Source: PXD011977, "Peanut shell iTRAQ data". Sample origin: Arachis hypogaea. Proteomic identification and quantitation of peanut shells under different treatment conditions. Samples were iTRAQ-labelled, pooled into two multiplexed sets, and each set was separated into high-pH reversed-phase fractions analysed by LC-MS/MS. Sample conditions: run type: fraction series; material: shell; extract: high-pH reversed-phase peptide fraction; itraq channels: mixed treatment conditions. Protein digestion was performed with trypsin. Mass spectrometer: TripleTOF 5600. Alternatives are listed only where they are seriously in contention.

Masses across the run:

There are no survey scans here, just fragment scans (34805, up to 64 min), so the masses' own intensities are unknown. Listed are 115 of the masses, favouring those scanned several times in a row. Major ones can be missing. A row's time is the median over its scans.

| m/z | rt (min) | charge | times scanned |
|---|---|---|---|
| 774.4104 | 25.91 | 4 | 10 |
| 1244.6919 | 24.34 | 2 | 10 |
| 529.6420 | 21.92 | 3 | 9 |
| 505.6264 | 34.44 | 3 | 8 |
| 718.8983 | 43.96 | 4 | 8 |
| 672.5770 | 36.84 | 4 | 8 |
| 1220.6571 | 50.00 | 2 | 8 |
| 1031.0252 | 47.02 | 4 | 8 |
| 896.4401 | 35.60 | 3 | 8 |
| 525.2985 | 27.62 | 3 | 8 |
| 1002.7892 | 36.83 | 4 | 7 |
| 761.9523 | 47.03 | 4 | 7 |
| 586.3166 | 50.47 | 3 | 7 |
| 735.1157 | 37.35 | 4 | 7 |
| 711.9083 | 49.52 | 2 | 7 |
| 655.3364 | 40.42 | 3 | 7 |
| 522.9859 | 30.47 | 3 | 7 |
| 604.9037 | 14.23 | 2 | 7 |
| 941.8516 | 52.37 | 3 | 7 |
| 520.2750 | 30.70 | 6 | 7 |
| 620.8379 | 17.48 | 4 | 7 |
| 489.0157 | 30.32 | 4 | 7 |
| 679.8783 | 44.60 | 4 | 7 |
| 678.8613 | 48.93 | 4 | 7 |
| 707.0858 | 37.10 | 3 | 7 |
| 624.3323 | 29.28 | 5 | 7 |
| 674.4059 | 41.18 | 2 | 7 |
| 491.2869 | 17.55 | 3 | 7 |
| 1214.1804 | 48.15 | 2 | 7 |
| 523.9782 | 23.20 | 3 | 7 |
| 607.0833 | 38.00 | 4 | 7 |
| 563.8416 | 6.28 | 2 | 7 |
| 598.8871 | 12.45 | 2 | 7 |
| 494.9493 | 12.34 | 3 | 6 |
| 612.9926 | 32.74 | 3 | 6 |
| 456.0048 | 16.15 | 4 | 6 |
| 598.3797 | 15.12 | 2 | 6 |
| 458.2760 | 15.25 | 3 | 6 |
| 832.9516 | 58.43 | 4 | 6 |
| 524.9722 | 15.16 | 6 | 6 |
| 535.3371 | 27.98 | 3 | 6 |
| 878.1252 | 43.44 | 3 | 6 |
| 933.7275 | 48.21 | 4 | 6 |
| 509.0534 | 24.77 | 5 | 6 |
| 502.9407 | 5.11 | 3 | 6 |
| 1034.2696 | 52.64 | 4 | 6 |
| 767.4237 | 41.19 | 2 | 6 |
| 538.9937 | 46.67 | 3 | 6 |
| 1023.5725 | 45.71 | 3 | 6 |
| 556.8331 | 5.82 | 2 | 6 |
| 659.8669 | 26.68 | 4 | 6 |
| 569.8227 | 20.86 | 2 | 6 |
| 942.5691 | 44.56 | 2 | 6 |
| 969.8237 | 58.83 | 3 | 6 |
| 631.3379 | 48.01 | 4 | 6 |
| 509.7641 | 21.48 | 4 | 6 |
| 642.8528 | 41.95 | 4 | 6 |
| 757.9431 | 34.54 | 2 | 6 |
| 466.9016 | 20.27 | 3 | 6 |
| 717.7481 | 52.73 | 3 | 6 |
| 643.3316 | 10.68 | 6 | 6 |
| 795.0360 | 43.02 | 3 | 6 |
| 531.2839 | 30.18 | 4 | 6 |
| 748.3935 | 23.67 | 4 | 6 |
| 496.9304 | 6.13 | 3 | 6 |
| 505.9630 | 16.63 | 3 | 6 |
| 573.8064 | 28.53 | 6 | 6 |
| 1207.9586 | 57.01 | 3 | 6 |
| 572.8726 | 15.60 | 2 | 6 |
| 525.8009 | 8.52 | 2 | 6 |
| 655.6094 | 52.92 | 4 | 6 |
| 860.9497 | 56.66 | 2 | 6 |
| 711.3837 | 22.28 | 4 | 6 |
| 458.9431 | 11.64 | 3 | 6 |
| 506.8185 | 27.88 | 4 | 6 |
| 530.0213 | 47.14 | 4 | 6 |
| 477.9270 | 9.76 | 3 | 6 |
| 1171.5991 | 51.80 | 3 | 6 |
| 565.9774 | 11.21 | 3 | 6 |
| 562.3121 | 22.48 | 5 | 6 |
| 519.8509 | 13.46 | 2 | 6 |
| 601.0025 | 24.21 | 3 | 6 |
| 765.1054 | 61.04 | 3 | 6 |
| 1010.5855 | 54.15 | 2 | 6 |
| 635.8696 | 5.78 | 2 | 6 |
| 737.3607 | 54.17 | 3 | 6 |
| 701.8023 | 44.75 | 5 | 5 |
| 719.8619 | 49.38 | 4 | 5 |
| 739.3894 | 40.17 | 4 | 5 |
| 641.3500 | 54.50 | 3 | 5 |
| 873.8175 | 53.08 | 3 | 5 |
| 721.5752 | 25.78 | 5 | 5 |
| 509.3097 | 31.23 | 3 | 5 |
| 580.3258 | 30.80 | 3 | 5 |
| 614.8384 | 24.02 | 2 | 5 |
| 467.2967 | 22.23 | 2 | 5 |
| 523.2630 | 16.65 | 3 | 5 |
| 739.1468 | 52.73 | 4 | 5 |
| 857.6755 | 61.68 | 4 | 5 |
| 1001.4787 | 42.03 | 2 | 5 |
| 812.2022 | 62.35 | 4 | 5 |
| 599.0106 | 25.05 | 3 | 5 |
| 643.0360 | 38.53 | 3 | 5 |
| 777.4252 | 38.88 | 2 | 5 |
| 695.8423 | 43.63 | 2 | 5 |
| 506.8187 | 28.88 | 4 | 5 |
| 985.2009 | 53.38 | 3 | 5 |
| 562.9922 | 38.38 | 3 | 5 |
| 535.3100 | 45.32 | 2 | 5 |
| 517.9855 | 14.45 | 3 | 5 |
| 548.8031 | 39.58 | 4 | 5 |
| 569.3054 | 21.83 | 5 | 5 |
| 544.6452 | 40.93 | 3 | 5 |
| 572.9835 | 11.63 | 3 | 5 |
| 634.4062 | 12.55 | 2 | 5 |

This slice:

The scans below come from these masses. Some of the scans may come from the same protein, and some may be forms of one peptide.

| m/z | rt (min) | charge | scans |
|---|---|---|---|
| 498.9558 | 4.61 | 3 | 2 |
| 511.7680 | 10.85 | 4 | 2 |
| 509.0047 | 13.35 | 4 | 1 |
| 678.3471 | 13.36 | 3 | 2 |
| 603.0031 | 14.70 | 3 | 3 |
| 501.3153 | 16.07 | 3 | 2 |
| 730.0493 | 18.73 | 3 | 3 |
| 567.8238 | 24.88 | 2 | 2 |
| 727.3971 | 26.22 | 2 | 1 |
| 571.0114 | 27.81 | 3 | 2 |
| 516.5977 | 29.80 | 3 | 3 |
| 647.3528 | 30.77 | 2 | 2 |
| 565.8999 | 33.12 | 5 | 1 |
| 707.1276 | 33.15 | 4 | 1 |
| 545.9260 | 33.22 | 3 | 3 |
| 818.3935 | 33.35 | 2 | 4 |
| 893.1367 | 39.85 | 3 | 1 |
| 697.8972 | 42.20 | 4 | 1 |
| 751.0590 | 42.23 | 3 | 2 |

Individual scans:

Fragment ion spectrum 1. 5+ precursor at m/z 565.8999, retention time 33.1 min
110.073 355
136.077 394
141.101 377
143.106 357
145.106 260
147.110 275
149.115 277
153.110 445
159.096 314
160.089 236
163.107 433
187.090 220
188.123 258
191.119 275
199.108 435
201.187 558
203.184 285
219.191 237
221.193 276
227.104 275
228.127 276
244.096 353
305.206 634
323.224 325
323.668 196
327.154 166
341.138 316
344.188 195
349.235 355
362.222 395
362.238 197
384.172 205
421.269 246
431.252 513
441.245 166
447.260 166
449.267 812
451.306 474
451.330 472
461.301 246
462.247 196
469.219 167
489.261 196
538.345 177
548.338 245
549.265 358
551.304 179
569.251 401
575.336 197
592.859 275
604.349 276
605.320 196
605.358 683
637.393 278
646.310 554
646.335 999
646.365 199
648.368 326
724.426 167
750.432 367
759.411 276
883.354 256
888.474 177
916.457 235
Peptide: (itraq8)-GSVGFK(itraq8)PENLDQADIPSTWR
Match confidence: 0.90
Labelled peaks: y5^2 at 323.67; b1 at 362.24; a2 at 421.27; b2-18 at 431.25; b2 at 449.27; y3 at 462.25; b3 at 548.34; b6^2 at 592.86; b4 at 605.36; y5 at 646.34; y6 at 759.41

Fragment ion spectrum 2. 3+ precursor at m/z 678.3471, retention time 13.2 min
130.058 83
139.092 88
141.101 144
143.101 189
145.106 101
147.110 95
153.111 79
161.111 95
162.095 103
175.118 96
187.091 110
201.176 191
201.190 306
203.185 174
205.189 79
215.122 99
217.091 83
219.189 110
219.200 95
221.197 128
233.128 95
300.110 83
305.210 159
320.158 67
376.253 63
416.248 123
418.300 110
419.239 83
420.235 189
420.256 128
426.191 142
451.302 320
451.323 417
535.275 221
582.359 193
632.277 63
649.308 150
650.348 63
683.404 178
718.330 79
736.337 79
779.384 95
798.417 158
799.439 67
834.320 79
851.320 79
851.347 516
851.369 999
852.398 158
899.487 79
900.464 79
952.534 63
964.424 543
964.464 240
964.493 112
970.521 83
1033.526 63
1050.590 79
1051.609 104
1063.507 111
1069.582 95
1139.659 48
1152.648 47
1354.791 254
Peptide: (itraq8)-DDNSDIVATDTMK(itraq8)
Match confidence: 0.99
Labelled peaks: intact tag at 305.21; b1 at 420.24; y1 at 451.32; b2 at 535.28; y2 at 582.36; b3-17 at 632.28; b3 at 649.31; y3 at 683.40; b4-18 at 718.33; b4 at 736.34; y4 at 798.42; b5 at 851.37; y5 at 899.49; b6 at 964.46; y6 at 970.52; b7 at 1063.51; y7 at 1069.58

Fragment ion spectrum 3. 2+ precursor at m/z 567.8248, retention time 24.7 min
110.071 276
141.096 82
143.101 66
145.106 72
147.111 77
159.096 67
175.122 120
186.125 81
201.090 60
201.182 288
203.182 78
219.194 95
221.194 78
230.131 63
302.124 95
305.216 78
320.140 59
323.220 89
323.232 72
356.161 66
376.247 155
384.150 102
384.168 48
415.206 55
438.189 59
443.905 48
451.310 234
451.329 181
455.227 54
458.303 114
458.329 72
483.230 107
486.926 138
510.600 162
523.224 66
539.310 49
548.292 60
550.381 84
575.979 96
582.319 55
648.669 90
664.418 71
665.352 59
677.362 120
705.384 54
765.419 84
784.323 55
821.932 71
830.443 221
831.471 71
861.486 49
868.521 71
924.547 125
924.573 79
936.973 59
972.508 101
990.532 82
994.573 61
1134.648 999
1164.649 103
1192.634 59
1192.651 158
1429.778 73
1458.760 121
Peptide: (itraq8)-AWDIAVR
Match confidence: 0.40
Also possible: anything else 0.60
Labelled peaks: immonium W at 159.10; y1 at 175.12; intact tag at 305.22; b1 at 376.25; y4 at 458.30; b3 at 677.36; b5 at 861.49

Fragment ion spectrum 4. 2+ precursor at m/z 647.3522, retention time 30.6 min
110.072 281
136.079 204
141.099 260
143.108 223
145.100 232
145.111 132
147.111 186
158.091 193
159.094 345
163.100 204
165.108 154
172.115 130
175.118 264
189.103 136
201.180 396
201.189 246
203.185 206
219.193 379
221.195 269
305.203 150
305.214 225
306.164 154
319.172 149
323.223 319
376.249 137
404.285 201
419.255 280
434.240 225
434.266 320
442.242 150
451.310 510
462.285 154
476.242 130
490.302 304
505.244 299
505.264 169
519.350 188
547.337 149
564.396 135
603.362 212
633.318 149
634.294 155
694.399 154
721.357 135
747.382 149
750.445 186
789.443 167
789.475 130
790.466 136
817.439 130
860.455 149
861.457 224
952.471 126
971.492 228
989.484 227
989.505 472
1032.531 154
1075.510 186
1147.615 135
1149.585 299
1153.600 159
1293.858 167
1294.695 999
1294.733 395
Peptide: (itraq8)-ELLEWGSR
Match confidence: 0.99
Labelled peaks: y1-17 at 158.09; immonium W at 159.09; y1 at 175.12; intact tag at 305.21; y3 at 319.17; y4 at 505.24; a2 at 519.35; b2 at 547.34; y5 at 634.29; y6 at 747.38; b4 at 789.48; y7 at 860.46

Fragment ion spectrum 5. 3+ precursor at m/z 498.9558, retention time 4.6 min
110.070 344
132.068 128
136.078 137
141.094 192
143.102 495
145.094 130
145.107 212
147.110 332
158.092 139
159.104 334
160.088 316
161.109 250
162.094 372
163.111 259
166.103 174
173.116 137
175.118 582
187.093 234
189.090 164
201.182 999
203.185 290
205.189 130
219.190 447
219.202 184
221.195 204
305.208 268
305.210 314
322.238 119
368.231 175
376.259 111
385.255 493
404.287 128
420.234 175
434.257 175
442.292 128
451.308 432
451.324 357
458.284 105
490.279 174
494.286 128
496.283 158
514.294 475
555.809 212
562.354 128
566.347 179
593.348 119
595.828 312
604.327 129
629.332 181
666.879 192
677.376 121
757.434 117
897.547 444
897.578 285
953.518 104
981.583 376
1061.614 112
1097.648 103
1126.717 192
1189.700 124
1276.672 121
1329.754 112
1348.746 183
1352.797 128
Peptide: (itraq8)-EK(itraq8)DEPLR
Match confidence: 0.98
Labelled peaks: y1-17 at 158.09; y1 at 175.12; intact tag at 305.21; y3-17 at 368.23; y3 at 385.26; b1 at 434.26; y4-18 at 496.28; y4 at 514.29; b4^2 at 555.81; b5-17^2 at 595.83; y5 at 629.33; internal-K(itraq8)DE at 677.38; b3 at 981.58; y6 at 1061.61

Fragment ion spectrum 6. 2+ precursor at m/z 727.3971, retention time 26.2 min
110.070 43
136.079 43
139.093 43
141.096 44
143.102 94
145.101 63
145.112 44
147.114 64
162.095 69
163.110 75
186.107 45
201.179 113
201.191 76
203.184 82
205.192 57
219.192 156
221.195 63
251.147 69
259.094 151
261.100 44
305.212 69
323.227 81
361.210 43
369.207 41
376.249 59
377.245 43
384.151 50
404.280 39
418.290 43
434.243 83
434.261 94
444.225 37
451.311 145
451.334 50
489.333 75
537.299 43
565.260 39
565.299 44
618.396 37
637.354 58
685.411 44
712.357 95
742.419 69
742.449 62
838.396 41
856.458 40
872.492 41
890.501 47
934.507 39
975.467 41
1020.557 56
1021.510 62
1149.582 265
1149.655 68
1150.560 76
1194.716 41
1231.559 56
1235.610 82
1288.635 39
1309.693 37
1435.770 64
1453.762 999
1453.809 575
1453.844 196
Peptide: (itraq8)-EMFGSFK(itraq8)
Match confidence: 0.40
Also possible: anything else 0.60
Labelled peaks: intact tag at 305.21; b1 at 434.26; y1 at 451.31; a2 at 537.30; b2 at 565.30; y3 at 685.41; b3 at 712.36; y4 at 742.45; b5-18 at 838.40; y5-17 at 872.49; y6 at 1020.56; precursor at 1453.81

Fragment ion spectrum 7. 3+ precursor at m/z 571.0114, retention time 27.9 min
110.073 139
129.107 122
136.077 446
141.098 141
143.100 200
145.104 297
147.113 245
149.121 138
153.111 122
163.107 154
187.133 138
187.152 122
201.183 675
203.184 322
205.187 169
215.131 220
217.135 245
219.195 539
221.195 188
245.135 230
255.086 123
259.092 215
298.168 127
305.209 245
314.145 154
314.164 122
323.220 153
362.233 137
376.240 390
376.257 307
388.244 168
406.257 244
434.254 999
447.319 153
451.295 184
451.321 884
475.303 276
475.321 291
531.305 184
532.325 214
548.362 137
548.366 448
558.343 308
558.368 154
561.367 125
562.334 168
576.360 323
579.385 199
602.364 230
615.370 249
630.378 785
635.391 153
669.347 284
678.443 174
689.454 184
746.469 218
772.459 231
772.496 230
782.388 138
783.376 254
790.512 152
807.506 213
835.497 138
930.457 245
Peptide: (itraq8)-EPVPFSLSPK(itraq8) selected as M+2
Match confidence: 0.99
Labelled peaks: intact tag at 305.21; a1 at 406.26; b1 at 434.25; y1 at 451.32; b2 at 531.31; y2 at 548.37; b3 at 630.38; y3 at 635.39

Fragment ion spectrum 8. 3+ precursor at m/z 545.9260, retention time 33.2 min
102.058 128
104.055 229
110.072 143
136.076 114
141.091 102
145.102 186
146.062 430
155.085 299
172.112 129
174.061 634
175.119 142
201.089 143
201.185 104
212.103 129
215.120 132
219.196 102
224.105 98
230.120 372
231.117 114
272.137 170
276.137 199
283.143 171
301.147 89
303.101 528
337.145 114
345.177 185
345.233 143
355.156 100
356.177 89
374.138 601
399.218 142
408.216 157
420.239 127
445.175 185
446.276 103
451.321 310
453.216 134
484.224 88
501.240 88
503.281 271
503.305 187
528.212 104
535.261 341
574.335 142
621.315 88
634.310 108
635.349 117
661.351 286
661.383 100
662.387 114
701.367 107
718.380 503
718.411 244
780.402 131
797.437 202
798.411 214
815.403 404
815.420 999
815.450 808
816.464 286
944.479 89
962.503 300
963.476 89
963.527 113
Peptide: (ac)-MEAATQFPGSAGTLGR
Match confidence: 0.99
Labelled peaks: immonium M at 104.06; a1 at 146.06; b1 at 174.06; y1 at 175.12; internal-EA at 201.09; b2 at 303.10; b3 at 374.14; y9-18^2 at 399.22; y9^2 at 408.22; b4 at 445.18; y4 at 446.28; b5-18 at 528.21; y6 at 574.34; y7 at 661.35; y8-17 at 701.37; y8 at 718.38; y9-18 at 797.44; y9-17 at 798.41; y9 at 815.45; y10-18 at 944.48; y10 at 962.50

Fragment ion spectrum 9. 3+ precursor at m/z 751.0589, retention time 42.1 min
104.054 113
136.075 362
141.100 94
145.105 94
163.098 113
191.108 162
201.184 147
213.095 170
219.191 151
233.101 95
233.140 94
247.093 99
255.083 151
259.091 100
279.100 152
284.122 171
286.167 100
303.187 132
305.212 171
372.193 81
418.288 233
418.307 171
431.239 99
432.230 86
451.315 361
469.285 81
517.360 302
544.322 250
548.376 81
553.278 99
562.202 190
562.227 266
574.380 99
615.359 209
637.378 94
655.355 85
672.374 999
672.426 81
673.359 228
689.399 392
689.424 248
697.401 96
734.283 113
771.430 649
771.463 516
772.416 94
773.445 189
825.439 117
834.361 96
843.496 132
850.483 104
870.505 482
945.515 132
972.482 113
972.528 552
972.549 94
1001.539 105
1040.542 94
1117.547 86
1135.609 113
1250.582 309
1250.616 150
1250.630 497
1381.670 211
Peptide: (itraq8)-IVGDPGEYDMVVGAIQQR
Match confidence: 0.99
Labelled peaks: immonium M at 104.05; immonium Y at 136.08; internal-PGE at 284.12; intact tag at 305.21; y3 at 431.24; b2 at 517.36; y4 at 544.32; b3 at 574.38; y5 at 615.36; y6-17 at 655.36; y6 at 672.37; b4 at 689.42; b6 at 843.50; y8 at 870.51; b7 at 972.53; y9 at 1001.54; b8 at 1135.61; b9 at 1250.62; b10 at 1381.67

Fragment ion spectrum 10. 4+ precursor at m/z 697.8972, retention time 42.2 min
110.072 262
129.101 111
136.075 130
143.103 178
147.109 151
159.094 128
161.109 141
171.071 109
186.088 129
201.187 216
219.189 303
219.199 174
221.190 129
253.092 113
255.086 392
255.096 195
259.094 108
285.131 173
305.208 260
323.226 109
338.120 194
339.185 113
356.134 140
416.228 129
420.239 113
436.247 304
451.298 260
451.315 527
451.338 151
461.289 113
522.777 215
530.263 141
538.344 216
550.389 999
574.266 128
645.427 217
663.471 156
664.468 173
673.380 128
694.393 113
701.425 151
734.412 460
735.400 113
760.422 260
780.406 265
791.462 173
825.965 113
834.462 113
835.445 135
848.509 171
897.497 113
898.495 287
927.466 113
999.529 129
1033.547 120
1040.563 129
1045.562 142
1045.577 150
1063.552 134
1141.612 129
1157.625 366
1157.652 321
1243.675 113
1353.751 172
Peptide: (itraq8)-MPNIHFLPVNISN(deam)TGGQIVK(itraq8)
Match confidence: 0.45
Also possible: (itraq8)-MPNIHFLPVNISNTGGQIVK(itraq8) selected as M+1 0.40; (itraq8)-MPNIHFLPVNISNTGGQ(deam)IVK(itraq8) 0.05
Deamidation and a 13C precursor both add about 1 Da.
Labelled peaks for the leading candidate: immonium H at 110.07; b1 at 436.25; y1 at 451.32; b6^2 at 522.78; y2 at 550.39; y3 at 663.47; b10^2 at 734.41; b4 at 760.42; b12-17^2 at 825.97; b12^2 at 834.46; b5 at 897.50; b16^2 at 999.53; b17^2 at 1063.55; b7 at 1157.65; b9 at 1353.75

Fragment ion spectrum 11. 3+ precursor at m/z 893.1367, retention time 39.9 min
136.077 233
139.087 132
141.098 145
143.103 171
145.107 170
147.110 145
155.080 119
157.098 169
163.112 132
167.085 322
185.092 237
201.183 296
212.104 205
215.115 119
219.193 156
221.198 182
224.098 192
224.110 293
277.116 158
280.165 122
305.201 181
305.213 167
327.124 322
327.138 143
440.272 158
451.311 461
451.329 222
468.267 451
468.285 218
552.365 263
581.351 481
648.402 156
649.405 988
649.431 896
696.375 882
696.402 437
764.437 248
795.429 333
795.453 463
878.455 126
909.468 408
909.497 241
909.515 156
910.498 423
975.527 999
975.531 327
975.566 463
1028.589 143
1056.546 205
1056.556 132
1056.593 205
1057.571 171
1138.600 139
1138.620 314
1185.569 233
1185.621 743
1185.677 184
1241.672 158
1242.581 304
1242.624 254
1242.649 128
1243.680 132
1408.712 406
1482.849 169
Peptide: (itraq8)-YIDVNFEGPSLYPNDPTK(itraq8)
Match confidence: 0.99
Labelled peaks: immonium Y at 136.08; intact tag at 305.21; y1 at 451.31; b1 at 468.29; y2 at 552.37; b2 at 581.35; y3 at 649.43; b3 at 696.38; y4 at 764.44; b4 at 795.45; b5 at 909.50; y6 at 975.53; b6 at 1056.56; y7 at 1138.60; b7 at 1185.62; b8 at 1242.62; b10-18 at 1408.71

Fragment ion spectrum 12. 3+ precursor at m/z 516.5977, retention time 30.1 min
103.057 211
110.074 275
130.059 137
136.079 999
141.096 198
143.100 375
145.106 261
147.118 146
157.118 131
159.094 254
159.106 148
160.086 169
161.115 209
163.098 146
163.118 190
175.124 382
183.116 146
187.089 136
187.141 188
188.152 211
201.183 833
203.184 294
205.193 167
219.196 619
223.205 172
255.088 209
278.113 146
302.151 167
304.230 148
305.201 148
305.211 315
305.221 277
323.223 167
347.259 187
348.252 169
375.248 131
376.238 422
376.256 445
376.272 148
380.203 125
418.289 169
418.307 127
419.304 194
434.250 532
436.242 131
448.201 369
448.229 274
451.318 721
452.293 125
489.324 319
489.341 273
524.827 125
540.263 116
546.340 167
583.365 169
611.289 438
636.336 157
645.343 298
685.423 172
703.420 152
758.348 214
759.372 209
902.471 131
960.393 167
Peptide: (itraq8)-ALVDSFYGTDR
Match confidence: 0.90
Labelled peaks: immonium Y at 136.08; y1 at 175.12; a1 at 348.25; b1 at 376.26; b2 at 489.34; y5 at 611.29; b4-18 at 685.42; b4 at 703.42; y6 at 758.35; y8 at 960.39

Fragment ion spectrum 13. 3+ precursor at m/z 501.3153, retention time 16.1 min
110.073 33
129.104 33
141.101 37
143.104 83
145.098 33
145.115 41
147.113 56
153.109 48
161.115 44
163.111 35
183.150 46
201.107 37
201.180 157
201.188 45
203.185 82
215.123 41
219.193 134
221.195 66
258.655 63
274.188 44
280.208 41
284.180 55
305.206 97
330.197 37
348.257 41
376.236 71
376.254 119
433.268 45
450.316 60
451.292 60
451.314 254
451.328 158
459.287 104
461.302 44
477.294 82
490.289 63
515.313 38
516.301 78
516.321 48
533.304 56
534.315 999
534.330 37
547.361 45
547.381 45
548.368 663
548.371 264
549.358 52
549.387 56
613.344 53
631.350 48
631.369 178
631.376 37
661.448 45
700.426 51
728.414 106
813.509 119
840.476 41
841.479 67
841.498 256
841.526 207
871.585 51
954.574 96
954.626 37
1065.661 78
Peptide: (itraq8)-ATGPPILPK(itraq8)
Match confidence: 0.99
Labelled peaks: a1 at 348.26; b1 at 376.25; y1 at 451.31; b2-18 at 459.29; b2 at 477.29; b3-18 at 516.30; b3 at 534.32; y2 at 548.37; b4 at 631.37; y3 at 661.45; a5 at 700.43; b5 at 728.41; a6 at 813.51; b6 at 841.50; y5 at 871.59; b7 at 954.57

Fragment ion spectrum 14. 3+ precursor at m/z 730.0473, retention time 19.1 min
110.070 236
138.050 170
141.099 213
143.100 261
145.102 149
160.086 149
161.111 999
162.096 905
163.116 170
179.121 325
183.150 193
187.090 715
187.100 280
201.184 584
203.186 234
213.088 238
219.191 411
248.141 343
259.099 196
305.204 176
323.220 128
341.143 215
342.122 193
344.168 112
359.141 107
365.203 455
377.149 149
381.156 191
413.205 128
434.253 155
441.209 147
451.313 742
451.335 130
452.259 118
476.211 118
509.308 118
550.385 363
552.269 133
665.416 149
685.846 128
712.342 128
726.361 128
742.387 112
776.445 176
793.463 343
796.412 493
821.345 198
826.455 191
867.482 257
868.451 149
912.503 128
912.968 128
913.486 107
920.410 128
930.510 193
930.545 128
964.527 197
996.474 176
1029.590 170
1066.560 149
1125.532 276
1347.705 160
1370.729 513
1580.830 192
Peptide: (itraq8)-FGTDAAEEVPATEDK(itraq8)
Match confidence: 0.60
Also possible: anything else 0.40
Labelled peaks: y1 at 451.31; b2 at 509.31; b5 at 796.41; y5 at 867.48; y6 at 964.53; b8 at 1125.53

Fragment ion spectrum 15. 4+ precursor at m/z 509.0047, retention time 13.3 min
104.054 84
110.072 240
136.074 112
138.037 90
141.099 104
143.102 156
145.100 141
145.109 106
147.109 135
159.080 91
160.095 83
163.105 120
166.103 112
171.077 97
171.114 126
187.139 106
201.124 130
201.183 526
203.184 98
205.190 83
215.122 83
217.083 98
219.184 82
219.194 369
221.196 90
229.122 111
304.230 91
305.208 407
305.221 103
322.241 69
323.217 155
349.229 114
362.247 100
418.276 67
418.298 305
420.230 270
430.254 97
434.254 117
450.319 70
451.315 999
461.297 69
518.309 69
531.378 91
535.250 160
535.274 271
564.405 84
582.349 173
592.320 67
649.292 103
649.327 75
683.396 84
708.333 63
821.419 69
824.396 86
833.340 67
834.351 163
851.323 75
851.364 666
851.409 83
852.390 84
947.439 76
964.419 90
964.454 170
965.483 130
The same neutral mass as scan 2, in a different charge state and at about the same time. Recurring here: that scan's b1, b2, b5, b6, y1, y2 and y3.
Peptide: (itraq8)-DDNSDIVATDTMK(itraq8)
Match confidence: 0.99
Labelled peaks: immonium M at 104.05; b1 at 420.23; y1 at 451.32; b2 at 535.27; y2 at 582.35; y3 at 683.40; b5-18 at 833.34; b5-17 at 834.35; b5 at 851.36; b6-17 at 947.44; b6 at 964.45

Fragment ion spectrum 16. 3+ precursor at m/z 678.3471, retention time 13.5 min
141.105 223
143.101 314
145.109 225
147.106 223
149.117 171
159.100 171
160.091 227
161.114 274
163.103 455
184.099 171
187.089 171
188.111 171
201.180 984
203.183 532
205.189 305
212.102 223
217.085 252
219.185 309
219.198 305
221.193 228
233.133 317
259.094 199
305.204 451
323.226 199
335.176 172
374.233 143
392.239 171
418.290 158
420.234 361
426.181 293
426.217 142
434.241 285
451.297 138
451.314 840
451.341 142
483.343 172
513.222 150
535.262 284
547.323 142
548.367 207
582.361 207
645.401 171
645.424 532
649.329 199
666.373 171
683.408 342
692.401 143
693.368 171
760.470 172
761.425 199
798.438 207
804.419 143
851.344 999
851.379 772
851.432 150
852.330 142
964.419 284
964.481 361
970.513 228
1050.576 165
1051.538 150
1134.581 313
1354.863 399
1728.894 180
The same precursor as scan 2 and at about the same time. The peaks in common include that scan's b1, b2, b5, y1, y2, y3 and y6.
Peptide: (itraq8)-DDNSDIVATDTMK(itraq8)
Match confidence: 0.99
Labelled peaks: a1 at 392.24; b1 at 420.23; y1 at 451.31; b2 at 535.26; y2 at 582.36; y3-17 at 666.37; y3 at 683.41; y4 at 798.44; b5 at 851.38; y6 at 970.51

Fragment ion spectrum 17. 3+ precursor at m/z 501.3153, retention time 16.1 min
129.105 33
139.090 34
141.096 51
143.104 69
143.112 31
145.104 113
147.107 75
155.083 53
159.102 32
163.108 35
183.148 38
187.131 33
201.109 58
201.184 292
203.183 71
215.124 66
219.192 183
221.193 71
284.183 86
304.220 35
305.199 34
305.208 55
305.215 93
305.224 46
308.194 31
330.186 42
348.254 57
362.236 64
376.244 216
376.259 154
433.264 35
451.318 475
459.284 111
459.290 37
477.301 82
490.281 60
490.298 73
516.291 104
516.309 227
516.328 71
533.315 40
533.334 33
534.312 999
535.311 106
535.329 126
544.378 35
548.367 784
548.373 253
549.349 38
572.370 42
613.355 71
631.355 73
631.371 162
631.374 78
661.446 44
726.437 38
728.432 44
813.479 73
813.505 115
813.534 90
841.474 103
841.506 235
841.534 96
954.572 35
Same precursor as scan 13 and at about the same time. The peaks in common include scan 13's b2, b3, b4, b6, y1, y2 and y3.
Peptide: (itraq8)-ATGPPILPK(itraq8)
Match confidence: 0.99
Labelled peaks: internal-GP at 155.08; internal-PPI at 308.19; a1 at 348.25; b1 at 376.24; y1 at 451.32; b2-18 at 459.28; b2 at 477.30; b3-18 at 516.31; b3 at 534.31; b3 M+1 at 535.31; y2 at 548.37; b4-18 at 613.36; b4 at 631.37; y3 at 661.45; b5 at 728.43; b6 at 841.51

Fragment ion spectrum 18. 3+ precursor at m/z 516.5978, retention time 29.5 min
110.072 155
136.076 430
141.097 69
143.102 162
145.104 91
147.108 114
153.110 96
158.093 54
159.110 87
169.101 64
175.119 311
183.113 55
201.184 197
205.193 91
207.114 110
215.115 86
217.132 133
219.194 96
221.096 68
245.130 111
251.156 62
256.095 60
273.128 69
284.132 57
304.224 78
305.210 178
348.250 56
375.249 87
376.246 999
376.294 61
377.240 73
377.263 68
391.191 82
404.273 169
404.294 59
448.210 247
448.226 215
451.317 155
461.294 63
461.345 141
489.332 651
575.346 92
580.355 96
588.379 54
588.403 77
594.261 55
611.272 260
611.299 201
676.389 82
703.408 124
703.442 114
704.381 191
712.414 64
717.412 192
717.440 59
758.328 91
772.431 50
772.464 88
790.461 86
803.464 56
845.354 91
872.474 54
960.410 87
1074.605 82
Same precursor as scan 12. Recurring here: that scan's b1, b2, y1 and y8.
Peptide: (itraq8)-ALVDSFYGTDR
Match confidence: 0.99
Labelled peaks: immonium Y at 136.08; y1-17 at 158.09; y1 at 175.12; intact tag at 305.21; a1 at 348.25; b1 at 376.25; y3 at 391.19; y4 at 448.21; a2 at 461.35; b2 at 489.33; b3 at 588.40; y5-17 at 594.26; y5 at 611.27; b4 at 703.44; b5-18 at 772.46; b5 at 790.46; y8 at 960.41

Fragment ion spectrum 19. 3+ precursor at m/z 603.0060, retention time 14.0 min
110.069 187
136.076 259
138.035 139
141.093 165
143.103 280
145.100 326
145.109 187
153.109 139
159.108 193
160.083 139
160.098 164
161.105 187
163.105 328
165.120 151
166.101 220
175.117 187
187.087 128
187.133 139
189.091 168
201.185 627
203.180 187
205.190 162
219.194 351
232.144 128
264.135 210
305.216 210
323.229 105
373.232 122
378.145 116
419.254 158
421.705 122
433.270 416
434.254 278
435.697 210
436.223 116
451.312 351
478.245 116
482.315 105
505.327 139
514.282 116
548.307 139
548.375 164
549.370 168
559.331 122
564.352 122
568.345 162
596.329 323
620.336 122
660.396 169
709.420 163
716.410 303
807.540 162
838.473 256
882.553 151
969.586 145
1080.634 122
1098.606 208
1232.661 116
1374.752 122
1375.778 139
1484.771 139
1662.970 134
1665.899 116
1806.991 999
Peptide: (itraq8)-QYIESGAFK(itraq8)R
Match confidence: 0.99
Labelled peaks: immonium Y at 136.08; y1 at 175.12; b1 at 433.27; a2 at 568.35; b2 at 596.33; b3 at 709.42; b4 at 838.47; y5 at 882.55; y6 at 969.59; y7 at 1098.61; y9 at 1374.75

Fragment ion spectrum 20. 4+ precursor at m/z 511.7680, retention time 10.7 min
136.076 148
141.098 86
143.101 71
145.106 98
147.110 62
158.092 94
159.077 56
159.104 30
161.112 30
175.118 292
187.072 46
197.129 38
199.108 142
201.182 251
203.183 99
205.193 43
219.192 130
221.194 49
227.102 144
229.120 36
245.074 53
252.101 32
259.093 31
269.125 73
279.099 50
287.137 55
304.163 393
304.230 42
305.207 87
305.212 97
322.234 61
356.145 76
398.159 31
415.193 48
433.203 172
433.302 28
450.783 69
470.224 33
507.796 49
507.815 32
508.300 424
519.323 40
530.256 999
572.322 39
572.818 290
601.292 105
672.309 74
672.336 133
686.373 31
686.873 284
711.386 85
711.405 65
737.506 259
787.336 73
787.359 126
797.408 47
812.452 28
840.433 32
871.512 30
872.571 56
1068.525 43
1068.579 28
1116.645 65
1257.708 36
Peptide: (itraq8)-K(itraq8)YDEIDAAPEER
Match confidence: 0.99
Labelled peaks: immonium Y at 136.08; y1-17 at 158.09; internal-DA-28 at 159.08; y1 at 175.12; internal-DA at 187.07; internal-PE-28 at 199.11; internal-PE at 227.10; internal-ID at 229.12; internal-DE at 245.07; internal-EE at 259.09; internal-YD at 279.10; y2-17 at 287.14; y2 at 304.16; intact tag at 305.21; internal-PEE at 356.15; y3-18 at 415.19; y3 at 433.20; b3^2 at 508.30; y4 at 530.26; b4^2 at 572.82; y5 at 601.29; y6 at 672.34; b6^2 at 686.87; b1 at 737.51; y7 at 787.36; a2 at 872.57; b5 at 1257.71

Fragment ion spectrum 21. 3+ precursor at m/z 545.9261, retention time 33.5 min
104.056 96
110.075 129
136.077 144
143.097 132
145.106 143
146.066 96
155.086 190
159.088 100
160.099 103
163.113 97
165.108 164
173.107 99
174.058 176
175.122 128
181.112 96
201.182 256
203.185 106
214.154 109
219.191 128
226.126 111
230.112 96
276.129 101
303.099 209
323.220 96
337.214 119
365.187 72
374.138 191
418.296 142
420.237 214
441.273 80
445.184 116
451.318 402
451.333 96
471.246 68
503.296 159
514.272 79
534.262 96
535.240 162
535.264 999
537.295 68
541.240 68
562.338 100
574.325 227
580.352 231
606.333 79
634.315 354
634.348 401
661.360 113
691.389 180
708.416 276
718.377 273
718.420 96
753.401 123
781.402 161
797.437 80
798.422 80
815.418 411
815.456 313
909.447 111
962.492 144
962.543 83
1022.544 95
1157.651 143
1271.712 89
Same precursor as scan 8 and at about the same time. Recurring here: that scan's b1, b2, b3, y1, y6, y7, y8 and y10.
Peptide: (ac)-MEAATQFPGSAGTLGR
Match confidence: 0.99
Labelled peaks: immonium M at 104.06; a1 at 146.07; b1 at 174.06; y1 at 175.12; b2 at 303.10; b3 at 374.14; y5 at 503.30; y6 at 574.33; y7 at 661.36; y8 at 718.38; y9-18 at 797.44; y9-17 at 798.42; y10 at 962.49

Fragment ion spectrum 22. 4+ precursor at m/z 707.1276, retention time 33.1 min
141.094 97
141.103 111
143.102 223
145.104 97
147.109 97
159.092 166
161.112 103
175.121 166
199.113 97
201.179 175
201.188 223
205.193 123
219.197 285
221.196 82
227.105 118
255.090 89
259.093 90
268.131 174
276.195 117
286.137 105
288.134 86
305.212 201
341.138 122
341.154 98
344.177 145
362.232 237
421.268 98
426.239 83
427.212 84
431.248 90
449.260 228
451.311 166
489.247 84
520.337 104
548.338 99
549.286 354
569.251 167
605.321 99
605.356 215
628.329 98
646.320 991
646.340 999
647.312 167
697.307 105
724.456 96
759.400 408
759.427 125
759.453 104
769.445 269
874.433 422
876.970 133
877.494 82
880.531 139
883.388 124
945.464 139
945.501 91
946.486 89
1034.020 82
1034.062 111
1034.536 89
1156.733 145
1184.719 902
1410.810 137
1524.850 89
The same neutral mass as scan 1, at another charge and at about the same time. Recurring here: scan 1's b1, b2, b3, b4, y5 and y6.
Peptide: (itraq8)-GSVGFK(itraq8)PENLDQADIPSTWR
Match confidence: 0.99
Labelled peaks: immonium W at 159.09; y1 at 175.12; internal-PST at 286.14; internal-TW at 288.13; intact tag at 305.21; y2-17 at 344.18; b1 at 362.23; a2 at 421.27; b2-18 at 431.25; b2 at 449.26; a3 at 520.34; b3 at 548.34; y4 at 549.29; internal-PENLD at 569.25; b4 at 605.36; y5-18 at 628.33; y5 at 646.34; y6 at 759.43; y7 at 874.43; y8 at 945.46; b14^2 at 1034.06; a6 at 1156.73; b6 at 1184.72; b8 at 1410.81; b9 at 1524.85

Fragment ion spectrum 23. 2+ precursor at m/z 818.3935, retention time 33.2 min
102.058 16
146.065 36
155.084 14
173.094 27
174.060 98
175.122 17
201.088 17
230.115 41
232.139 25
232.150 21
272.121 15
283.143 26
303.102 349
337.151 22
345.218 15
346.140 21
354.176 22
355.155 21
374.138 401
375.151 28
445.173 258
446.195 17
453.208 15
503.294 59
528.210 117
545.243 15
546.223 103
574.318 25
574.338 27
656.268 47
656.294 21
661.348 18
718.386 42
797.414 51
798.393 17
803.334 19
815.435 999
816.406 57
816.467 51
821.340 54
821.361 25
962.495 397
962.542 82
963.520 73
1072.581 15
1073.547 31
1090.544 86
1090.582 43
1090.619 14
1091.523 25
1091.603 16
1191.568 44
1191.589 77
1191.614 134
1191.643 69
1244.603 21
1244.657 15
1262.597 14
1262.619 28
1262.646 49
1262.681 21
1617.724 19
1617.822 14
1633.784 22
The same neutral mass as scan 21, in a different charge state and at about the same time. Shared peaks include scan 21's b1, b2, b3, y1, y5, y6, y8 and y10.
Peptide: (ac)-MEAATQFPGSAGTLGR
Match confidence: 0.99
Labelled peaks: a1 at 146.07; internal-AT at 173.09; b1 at 174.06; y1 at 175.12; internal-EA at 201.09; internal-TQ at 230.12; y2 at 232.14; b2 at 303.10; y3 at 345.22; a3 at 346.14; b3 at 374.14; b4 at 445.17; y5 at 503.29; b5-18 at 528.21; b5 at 546.22; y6 at 574.34; b6-18 at 656.27; y8 at 718.39; y9-18 at 797.41; b7-18 at 803.33; y9 at 815.44; b7 at 821.34; y10 at 962.50; y11-17 at 1073.55; y11 at 1090.58; y12 at 1191.61; y13-18 at 1244.66; y13 at 1262.65

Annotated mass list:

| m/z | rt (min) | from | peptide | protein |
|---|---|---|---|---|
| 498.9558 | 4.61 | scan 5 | (itraq8)-EK(itraq8)DEPLR | pyruvate decarboxylase (A0A445BBS5) |
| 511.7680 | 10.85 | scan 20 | (itraq8)-K(itraq8)YDEIDAAPEER | Elongation factor Tu (A0A445AB33) |
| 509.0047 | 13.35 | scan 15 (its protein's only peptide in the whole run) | (itraq8)-DDNSDIVATDTMK(itraq8) | Uricase (A0A445AJQ0) (rests on one peptide) |
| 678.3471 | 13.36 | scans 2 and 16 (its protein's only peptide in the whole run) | (itraq8)-DDNSDIVATDTMK(itraq8) | Uricase (A0A445AJQ0) (rests on one peptide) |
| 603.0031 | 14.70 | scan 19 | (itraq8)-QYIESGAFK(itraq8)R | soluble epoxide hydrolase (A0A444YJP7) |
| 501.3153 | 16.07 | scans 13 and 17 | (itraq8)-ATGPPILPK(itraq8) | soluble epoxide hydrolase (A0A444YJP7) |
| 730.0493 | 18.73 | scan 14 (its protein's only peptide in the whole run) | (itraq8)-FGTDAAEEVPATEDK(itraq8) (uncertain) | G3BP-like protein (A0A445BHA8), if the peptide is right (rests on one peptide) |
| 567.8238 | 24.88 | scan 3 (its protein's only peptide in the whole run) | (itraq8)-AWDIAVR (only a guess) | peptidylprolyl isomerase (A0A445C5Y3), if the peptide is right (rests on one peptide) |
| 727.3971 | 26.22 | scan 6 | (itraq8)-EMFGSFK(itraq8) (only a guess) | glutathione transferase (A0A444YMV2), if the peptide is right |
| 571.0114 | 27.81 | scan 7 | (itraq8)-EPVPFSLSPK(itraq8) selected as M+2 | a variant or close relative of pyruvate decarboxylase (A0A445BBS5) |
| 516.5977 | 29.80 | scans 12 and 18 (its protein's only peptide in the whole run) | (itraq8)-ALVDSFYGTDR | Plastid lipid-associated protein/fibrillin conserved domain-containing protein (A0A445DJV5) (rests on one peptide) |
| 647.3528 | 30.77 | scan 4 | (itraq8)-ELLEWGSR | pyruvate decarboxylase (A0A445BBS5) |
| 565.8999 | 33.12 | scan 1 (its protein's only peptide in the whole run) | (itraq8)-GSVGFK(itraq8)PENLDQADIPSTWR | NADP-dependent oxidoreductase domain-containing protein (A0A445AJH5) (rests on one peptide) |
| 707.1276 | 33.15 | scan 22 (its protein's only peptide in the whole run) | (itraq8)-GSVGFK(itraq8)PENLDQADIPSTWR | NADP-dependent oxidoreductase domain-containing protein (A0A445AJH5) (rests on one peptide) |
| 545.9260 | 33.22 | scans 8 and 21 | (ac)-MEAATQFPGSAGTLGR | pyruvate decarboxylase (A0A445BBS5) |
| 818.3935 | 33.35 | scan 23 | (ac)-MEAATQFPGSAGTLGR | pyruvate decarboxylase (A0A445BBS5) |
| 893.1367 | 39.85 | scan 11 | (itraq8)-YIDVNFEGPSLYPNDPTK(itraq8) | glutathione transferase (A0A444YMV2) |
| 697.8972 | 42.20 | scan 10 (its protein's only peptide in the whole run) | (itraq8)-MPNIHFLPVNISN(deam)TGGQIVK(itraq8) (uncertain) | Uricase (A0A445AJQ0) (rests on one peptide) |
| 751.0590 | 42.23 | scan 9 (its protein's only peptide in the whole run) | (itraq8)-IVGDPGEYDMVVGAIQQR | Alpha-ketoglutarate-dependent dioxygenase AlkB-like domain-containing protein (A0A444ZST5) (rests on one peptide) |

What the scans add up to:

- Scans 2, 10, 15 and 16: 2 peptides of Uricase (Ahy_B02g060932, A0A445AJQ0). These scans cover residues 54-66 and 282-301 of its 328 residues.
- Scans 4, 5, 7, 8, 21 and 23: 4 peptides of pyruvate decarboxylase (Ahy_A10g051169, A0A445BBS5) or of its close relatives.
- Scans 13, 17 and 19: 2 peptides of soluble epoxide hydrolase (Ahy_B06g081002, A0A444YJP7). These scans cover residues 539-547 and 630-639 of its 676 residues.